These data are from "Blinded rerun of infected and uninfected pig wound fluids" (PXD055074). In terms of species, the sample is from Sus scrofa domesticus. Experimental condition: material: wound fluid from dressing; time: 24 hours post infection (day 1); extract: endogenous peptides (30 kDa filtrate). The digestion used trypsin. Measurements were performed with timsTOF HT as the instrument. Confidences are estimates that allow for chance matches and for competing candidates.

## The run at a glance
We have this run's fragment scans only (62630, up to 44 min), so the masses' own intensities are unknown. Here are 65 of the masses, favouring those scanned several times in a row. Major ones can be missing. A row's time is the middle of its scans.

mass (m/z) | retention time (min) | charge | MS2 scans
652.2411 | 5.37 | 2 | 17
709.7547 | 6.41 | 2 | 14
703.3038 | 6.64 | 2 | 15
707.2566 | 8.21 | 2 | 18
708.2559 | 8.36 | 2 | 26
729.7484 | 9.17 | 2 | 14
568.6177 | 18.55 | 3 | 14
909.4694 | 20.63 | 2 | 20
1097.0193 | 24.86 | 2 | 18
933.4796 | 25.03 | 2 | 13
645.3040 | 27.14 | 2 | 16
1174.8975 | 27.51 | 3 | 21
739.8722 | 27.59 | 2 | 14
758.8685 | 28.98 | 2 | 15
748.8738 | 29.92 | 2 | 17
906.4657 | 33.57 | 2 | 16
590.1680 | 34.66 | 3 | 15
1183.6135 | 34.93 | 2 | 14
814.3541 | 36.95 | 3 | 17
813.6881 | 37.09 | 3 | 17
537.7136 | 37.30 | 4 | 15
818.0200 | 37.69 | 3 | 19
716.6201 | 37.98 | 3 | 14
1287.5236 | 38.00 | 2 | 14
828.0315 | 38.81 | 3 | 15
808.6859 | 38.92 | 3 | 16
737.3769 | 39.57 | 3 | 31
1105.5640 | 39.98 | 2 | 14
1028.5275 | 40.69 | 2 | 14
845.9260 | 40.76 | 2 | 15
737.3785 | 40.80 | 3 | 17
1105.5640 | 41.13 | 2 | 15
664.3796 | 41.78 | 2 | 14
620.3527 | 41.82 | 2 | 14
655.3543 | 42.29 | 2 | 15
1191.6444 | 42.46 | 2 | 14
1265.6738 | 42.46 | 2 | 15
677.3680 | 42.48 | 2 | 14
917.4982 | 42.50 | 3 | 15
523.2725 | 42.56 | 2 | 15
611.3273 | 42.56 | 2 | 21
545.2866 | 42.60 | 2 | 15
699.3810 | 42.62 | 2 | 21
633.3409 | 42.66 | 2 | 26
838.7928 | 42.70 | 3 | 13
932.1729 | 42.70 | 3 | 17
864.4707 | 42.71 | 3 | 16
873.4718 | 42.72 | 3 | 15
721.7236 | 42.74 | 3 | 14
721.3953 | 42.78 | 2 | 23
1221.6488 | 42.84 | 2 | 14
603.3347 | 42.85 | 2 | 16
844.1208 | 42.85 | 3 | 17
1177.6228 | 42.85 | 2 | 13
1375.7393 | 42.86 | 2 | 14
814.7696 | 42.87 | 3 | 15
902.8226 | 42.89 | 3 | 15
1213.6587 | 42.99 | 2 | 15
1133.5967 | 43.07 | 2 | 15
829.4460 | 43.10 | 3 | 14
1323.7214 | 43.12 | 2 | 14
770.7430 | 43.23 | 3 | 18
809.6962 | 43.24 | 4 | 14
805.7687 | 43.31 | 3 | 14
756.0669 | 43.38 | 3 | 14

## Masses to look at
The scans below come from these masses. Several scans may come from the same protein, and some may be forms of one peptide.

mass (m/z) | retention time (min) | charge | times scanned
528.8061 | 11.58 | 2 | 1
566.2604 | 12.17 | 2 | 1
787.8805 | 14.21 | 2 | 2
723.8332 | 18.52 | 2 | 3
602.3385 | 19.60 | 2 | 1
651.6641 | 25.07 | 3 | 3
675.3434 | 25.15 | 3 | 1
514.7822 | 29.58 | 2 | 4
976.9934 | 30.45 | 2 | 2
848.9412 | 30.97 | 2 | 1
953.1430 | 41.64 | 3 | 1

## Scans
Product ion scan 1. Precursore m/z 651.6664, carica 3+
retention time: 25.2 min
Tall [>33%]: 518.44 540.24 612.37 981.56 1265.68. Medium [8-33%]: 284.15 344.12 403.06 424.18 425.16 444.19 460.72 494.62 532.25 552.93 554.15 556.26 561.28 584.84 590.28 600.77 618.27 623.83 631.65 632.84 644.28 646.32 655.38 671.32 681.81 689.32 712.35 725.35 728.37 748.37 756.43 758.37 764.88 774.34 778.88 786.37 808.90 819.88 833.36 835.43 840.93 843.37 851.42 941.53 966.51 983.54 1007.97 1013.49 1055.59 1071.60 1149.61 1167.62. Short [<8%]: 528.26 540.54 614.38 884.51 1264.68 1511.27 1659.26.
Peak labels: 612.37 = y6 | 941.53 = y9 | 1167.62 = y11 | 1264.68 = y12 | 632.84 = y12^2 | 618.27 = b7 | 689.32 = b8 | 786.37 = b9 | 778.88 = b16^2 | 835.43 = b17^2 | 1149.61 = y11-H2O | 623.83 = y12-H2O^2 | 590.28 = a7 | 758.37 = a9
Putative peptide: SAASSDVAPPETDISKLPPA
Certainty: very likely
From: 15 kDa protein B-like (LOC100736951, A0A4X1T4B8)

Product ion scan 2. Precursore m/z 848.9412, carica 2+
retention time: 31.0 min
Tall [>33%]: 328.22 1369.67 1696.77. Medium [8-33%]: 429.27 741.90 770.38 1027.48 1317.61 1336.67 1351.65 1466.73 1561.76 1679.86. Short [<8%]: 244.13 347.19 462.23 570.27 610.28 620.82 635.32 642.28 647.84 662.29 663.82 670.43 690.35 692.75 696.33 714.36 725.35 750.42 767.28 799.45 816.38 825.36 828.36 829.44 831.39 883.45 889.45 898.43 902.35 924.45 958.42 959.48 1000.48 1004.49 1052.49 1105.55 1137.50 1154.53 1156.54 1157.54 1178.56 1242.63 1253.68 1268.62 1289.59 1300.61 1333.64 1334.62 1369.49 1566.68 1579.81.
Peak labels: 328.22 = y3 | 429.27 = y4 | 799.45 = y7 | 770.38 = b6 | 898.43 = b7 | 1027.48 = b8 | 1268.62 = b10 | 1369.67 = b11 | 1466.73 = b12 | 1579.81 = b13 | 1137.50 = b9-H2O | 1351.65 = b11-H2O | 725.35 = b12-NH3^2 | 1561.76 = b13-H2O
Putative peptide: TYFEKTQEQLTPLV
Certainty: near certain
From: Apolipoprotein A-II (APOA2, A0A4X1VK69)

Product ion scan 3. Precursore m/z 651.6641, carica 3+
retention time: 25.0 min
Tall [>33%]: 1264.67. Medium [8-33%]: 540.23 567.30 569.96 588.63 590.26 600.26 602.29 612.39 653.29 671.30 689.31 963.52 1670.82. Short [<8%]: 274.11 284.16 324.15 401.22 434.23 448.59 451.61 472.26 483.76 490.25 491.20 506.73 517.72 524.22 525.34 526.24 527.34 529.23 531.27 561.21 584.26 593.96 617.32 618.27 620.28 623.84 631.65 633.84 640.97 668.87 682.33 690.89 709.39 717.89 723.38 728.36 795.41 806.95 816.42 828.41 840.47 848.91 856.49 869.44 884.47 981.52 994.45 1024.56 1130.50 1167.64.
Same precursor as scan 1 and at about the same time. Recurring here: that scan's b7, b8, y11 and y12.
Peak labels: 284.16 = y3 | 525.34 = y5 | 840.47 = y8 | 1167.64 = y11 | 1264.67 = y12 | 717.89 = y14^2 | 618.27 = b7 | 689.31 = b8 | 623.84 = y12-H2O^2 | 709.39 = y14-NH3^2 | 600.26 = b7-H2O | 671.30 = b8-H2O | 994.45 = b11-H2O | 324.15 = internal PPE | 540.23 = internal PPETD
Putative peptide: SAASSDVAPPETDISKLPPA
Certainty: very likely
From: 15 kDa protein B-like (LOC100736951, A0A4X1T4B8)

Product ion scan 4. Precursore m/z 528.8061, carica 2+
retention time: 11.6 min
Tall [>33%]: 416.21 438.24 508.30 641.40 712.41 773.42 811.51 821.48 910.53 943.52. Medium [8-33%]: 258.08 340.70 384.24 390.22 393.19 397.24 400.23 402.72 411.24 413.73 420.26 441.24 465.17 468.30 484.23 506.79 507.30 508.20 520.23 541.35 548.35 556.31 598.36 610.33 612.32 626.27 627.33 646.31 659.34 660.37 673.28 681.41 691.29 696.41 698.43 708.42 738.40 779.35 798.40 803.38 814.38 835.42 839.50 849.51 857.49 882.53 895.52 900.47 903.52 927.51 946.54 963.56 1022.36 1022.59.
Peak labels: 416.21 = y4 | 773.42 = y7 | 943.52 = y9 | 641.40 = b6 | 839.50 = b8 | 420.26 = b8^2 | 910.53 = b9 | 821.48 = b8-H2O | 811.51 = a8
Putative peptide: IGLKTQPTAQ
Certainty: very likely
From: Apolipoprotein A-II (APOA2, A0A4X1VK69)

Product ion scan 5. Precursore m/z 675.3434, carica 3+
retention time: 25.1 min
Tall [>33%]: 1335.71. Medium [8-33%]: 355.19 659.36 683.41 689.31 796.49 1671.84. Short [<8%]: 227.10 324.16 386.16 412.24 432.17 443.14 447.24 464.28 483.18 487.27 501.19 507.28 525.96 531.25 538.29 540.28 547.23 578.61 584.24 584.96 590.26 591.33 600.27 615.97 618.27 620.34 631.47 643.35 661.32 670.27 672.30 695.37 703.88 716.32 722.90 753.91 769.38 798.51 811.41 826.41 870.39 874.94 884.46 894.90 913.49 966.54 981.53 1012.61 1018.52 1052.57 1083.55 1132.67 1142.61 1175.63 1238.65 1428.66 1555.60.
Against scan 1, the neutral mass is about 71.03 Da heavier. Recurring here: that scan's b7 and b8. Shifted by that mass: scan 1's y6 to 683.41 (y7 here), y11 to 1238.65 (y12 here), y12 to 1335.71 (y13 here).
Peak labels: 355.19 = y4 | 683.41 = y7 | 796.49 = y8 | 1238.65 = y12 | 1335.71 = y13 | 703.88 = y14^2 | 618.27 = b7 | 689.31 = b8 | 1428.66 = b15 | 659.36 = y13-H2O^2 | 695.37 = y14-NH3^2 | 386.16 = b5-H2O | 501.19 = b6-H2O | 600.27 = b7-H2O | 826.41 = b17-H2O^2 | 874.94 = b18-H2O^2 | 661.32 = a8 | 227.10 = internal PE | 324.16 = internal PPE
Putative peptide: SAASSDVAPPETDISKLPPAA
Certainty: very likely
From: 15 kDa protein B-like (LOC100736951, A0A4X1T4B8)

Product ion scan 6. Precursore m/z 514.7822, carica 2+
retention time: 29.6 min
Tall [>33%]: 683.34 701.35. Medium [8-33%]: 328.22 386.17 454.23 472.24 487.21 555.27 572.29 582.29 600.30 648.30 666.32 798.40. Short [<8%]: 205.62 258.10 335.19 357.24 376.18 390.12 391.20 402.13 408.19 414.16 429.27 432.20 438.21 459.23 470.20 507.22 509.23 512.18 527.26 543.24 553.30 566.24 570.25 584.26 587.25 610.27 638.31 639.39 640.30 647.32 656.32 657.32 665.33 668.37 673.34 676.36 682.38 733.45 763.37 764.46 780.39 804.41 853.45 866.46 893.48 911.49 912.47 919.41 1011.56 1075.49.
Relative to scan 2, this peptide measures about 668.32 Da lighter. Recurring here: scan 2's y3 and y4. Moved by the same mass: that scan's b10 to 600.30 (b5 here), b11 to 701.35 (b6 here), b12 to 798.40 (b7 here), b13 to 911.49 (b8 here).
Peak labels: 328.22 = y3 | 429.27 = y4 | 487.21 = b4 | 600.30 = b5 | 701.35 = b6 | 798.40 = b7 | 911.49 = b8 | 582.29 = b5-H2O | 683.34 = b6-H2O | 780.39 = b7-H2O | 893.48 = b8-H2O | 472.24 = internal EQLT
Putative peptide: TQEQLTPLV
Certainty: near certain
From: Apolipoprotein A-II (APOA2, A0A4X1VK69)

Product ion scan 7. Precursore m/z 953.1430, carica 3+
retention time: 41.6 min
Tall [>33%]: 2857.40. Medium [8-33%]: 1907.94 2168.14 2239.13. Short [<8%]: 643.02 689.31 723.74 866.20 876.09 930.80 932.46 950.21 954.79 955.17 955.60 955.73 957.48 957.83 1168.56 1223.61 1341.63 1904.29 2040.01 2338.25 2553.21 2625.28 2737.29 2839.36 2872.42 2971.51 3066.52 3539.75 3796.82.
Peak labels: 2168.14 = y19 | 2239.13 = y20 | 2338.25 = y21 | 689.31 = b8 | 1341.63 = b14 | 932.46 = b19^2
Putative peptide: SAASSDVAPPETDISKLPPAARDLYER selected as M+1
Certainty: toss-up
From: 15 kDa protein B-like (LOC100736951, A0A4X1T4B8), if the peptide is right

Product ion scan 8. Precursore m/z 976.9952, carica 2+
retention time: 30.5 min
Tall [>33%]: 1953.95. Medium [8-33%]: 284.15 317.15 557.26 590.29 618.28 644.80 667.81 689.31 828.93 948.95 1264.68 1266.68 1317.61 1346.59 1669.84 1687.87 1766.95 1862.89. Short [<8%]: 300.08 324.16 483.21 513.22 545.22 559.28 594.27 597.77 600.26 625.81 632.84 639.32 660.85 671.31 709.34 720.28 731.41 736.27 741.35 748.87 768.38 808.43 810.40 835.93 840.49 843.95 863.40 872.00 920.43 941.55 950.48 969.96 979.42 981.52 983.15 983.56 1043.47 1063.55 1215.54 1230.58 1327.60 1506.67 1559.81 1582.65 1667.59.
The same neutral mass as scan 1, in a different charge state, but 5 min later. The peaks in common include that scan's b7, b8, y9, y12 and y12^2.
Peak labels: 284.15 = y3 | 840.49 = y8 | 941.55 = y9 | 1264.68 = y12 | 632.84 = y12^2 | 317.15 = b4 | 618.28 = b7 | 689.31 = b8 | 1669.84 = b17 | 810.40 = y16-NH3^2 | 600.26 = b7-H2O
Putative peptide: SAASSDVAPPETDISKLPPA
Certainty: very likely
From: 15 kDa protein B-like (LOC100736951, A0A4X1T4B8)

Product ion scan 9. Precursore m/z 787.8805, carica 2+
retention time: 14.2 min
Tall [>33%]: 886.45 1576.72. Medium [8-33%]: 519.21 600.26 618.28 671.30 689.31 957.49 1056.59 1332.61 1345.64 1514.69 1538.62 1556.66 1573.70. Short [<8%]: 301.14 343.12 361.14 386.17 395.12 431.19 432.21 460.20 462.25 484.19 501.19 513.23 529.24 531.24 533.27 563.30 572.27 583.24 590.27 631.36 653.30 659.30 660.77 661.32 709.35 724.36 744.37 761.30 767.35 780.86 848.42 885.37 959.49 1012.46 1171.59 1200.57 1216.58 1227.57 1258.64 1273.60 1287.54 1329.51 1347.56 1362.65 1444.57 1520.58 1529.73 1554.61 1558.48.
Relative to scan 3, the neutral mass is about 378.22 Da lighter. Recurring here: scan 3's b7 and b8. Shifted by that mass: that scan's y8 to 462.25 (y4 here), y12 to 886.45 (y8 here).
Peak labels: 462.25 = y4 | 563.30 = y5 | 886.45 = y8 | 957.49 = y9 | 1171.59 = y11 | 1258.64 = y12 | 1345.64 = y13 | 744.37 = y15^2 | 519.21 = b6 | 618.28 = b7 | 689.31 = b8 | 1012.46 = b11 | 386.17 = b5-H2O | 501.19 = b6-H2O | 600.26 = b7-H2O | 671.30 = b8-H2O
Putative peptide: SAASSDVAPPETDISK
Certainty: near certain
From: 15 kDa protein B-like (LOC100736951, A0A4X1T4B8)

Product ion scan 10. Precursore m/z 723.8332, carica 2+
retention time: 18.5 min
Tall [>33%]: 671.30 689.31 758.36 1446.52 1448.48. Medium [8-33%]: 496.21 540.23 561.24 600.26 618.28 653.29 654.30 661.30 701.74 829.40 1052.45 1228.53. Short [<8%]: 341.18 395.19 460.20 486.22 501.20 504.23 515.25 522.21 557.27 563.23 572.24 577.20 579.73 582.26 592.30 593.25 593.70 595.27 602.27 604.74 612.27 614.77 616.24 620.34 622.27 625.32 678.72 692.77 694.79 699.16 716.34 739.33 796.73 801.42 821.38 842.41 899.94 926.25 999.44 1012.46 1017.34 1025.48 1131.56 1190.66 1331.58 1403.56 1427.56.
Relative to scan 9, the neutral mass is about 128.09 Da lighter. Recurring here: scan 9's b7, b8 and b11. Moved by the same mass: that scan's y8 to 758.36 (y7 here), y9 to 829.40 (y8 here).
Peak labels: 661.30 = y6 | 758.36 = y7 | 829.40 = y8 | 618.28 = b7 | 689.31 = b8 | 1012.46 = b11 | 1228.53 = b13 | 1025.48 = y10-H2O | 501.20 = b6-H2O | 600.26 = b7-H2O | 671.30 = b8-H2O | 540.23 = internal PPETD
Putative peptide: SAASSDVAPPETDIS
Certainty: very likely
From: 15 kDa protein B-like (LOC100736951, A0A4X1T4B8)

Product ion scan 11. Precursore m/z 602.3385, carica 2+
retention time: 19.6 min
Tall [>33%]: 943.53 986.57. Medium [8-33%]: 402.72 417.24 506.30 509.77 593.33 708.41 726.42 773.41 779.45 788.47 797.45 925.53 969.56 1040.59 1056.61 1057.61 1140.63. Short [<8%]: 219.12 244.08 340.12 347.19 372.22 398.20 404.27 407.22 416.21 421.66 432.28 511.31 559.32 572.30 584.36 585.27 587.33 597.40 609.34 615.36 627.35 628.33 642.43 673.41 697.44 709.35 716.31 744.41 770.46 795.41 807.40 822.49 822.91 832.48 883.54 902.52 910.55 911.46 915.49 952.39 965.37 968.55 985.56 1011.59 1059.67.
Relative to scan 4, this peptide measures about 147.06 Da heavier. Shared peaks include scan 4's y4, y7 and y9. Shifted by that mass: that scan's b6 to 788.47 (b7 here), b8 to 986.57 (b9 here), b9 to 1057.61 (b10 here).
Peak labels: 416.21 = y4 | 773.41 = y7 | 943.53 = y9 | 1056.61 = y10 | 788.47 = b7 | 986.57 = b9 | 1057.61 = b10 | 925.53 = y9-H2O | 770.46 = b7-H2O | 968.55 = b9-H2O | 1040.59 = b10-NH3 | 593.33 = parent-H2O^2
Putative peptide: FIGLKTQPTAQ
Certainty: near certain
From: Apolipoprotein A-II (APOA2, A0A4X1VK69)

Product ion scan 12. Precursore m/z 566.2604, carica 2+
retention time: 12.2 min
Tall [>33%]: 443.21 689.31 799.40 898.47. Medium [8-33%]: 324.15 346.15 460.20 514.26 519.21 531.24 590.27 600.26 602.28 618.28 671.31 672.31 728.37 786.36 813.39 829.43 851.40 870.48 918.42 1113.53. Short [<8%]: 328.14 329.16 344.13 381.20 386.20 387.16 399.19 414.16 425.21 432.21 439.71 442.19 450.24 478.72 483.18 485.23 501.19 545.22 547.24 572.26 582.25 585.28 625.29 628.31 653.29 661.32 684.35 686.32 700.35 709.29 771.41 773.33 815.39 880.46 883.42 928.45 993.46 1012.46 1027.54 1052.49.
Against scan 10, this peptide measures about 315.15 Da lighter. The peaks in common include scan 10's b7, b8 and b11. Moved by the same mass: that scan's y6 to 346.15 (y3 here), y7 to 443.21 (y4 here), y8 to 514.26 (y5 here).
Peak labels: 346.15 = y3 | 443.21 = y4 | 514.26 = y5 | 815.39 = y8 | 519.21 = b6 | 618.28 = b7 | 689.31 = b8 | 786.36 = b9 | 883.42 = b10 | 1012.46 = b11 | 425.21 = y4-H2O | 501.19 = b6-H2O | 600.26 = b7-H2O | 671.31 = b8-H2O | 661.32 = a8
Putative peptide: SAASSDVAPPET
Certainty: near certain
From: 15 kDa protein B-like (LOC100736951, A0A4X1T4B8)

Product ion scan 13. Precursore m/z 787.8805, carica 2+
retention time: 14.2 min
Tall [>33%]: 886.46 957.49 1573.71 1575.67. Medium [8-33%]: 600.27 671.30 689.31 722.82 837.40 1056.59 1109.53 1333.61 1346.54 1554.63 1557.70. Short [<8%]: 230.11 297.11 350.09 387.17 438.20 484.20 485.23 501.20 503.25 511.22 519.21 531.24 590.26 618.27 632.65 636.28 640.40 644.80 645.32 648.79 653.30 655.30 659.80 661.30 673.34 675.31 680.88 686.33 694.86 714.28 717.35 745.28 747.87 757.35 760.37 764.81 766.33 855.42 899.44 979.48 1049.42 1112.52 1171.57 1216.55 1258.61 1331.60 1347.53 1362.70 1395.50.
The same precursor as scan 9 and at about the same time. Shared peaks include scan 9's b6, b7, b8, y8, y9 and y11.
Peak labels: 886.46 = y8 | 957.49 = y9 | 1171.57 = y11 | 1258.61 = y12 | 673.34 = y13^2 | 230.11 = b3 | 519.21 = b6 | 618.27 = b7 | 689.31 = b8 | 675.31 = y6-NH3 | 501.20 = b6-H2O | 600.27 = b7-H2O | 671.30 = b8-H2O
Putative peptide: SAASSDVAPPETDISK
Certainty: very likely
From: 15 kDa protein B-like (LOC100736951, A0A4X1T4B8)

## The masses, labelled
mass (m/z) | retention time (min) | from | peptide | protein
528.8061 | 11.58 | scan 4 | IGLKTQPTAQ | APOA2
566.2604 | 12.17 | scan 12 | SAASSDVAPPET | 15 kDa protein B-like (A0A4X1T4B8)
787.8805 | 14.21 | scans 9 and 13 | SAASSDVAPPETDISK | 15 kDa protein B-like (A0A4X1T4B8)
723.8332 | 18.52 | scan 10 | SAASSDVAPPETDIS | 15 kDa protein B-like (A0A4X1T4B8)
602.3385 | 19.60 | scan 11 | FIGLKTQPTAQ | APOA2
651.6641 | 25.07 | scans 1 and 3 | SAASSDVAPPETDISKLPPA | 15 kDa protein B-like (A0A4X1T4B8)
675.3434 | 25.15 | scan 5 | SAASSDVAPPETDISKLPPAA | 15 kDa protein B-like (A0A4X1T4B8)
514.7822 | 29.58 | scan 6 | TQEQLTPLV | APOA2
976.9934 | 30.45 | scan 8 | SAASSDVAPPETDISKLPPA | 15 kDa protein B-like (A0A4X1T4B8)
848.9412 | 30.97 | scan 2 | TYFEKTQEQLTPLV | APOA2
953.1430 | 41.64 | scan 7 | SAASSDVAPPETDISKLPPAARDLYER selected as M+1 (uncertain) | 15 kDa protein B-like (A0A4X1T4B8), if the peptide is right

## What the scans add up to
- Scans 1, 3, 5, 8, 9, 10, 12 and 13: 5 peptides of 15 kDa protein B-like (LOC100736951, A0A4X1T4B8). These scans cover residues 138-158 of its 177 residues. Scan 7 may belong here too.
- Scans 2, 4, 6 and 11: 4 peptides of Apolipoprotein A-II (APOA2, A0A4X1VK69). These scans cover residues 63-76 and 90-100 of its 100 residues.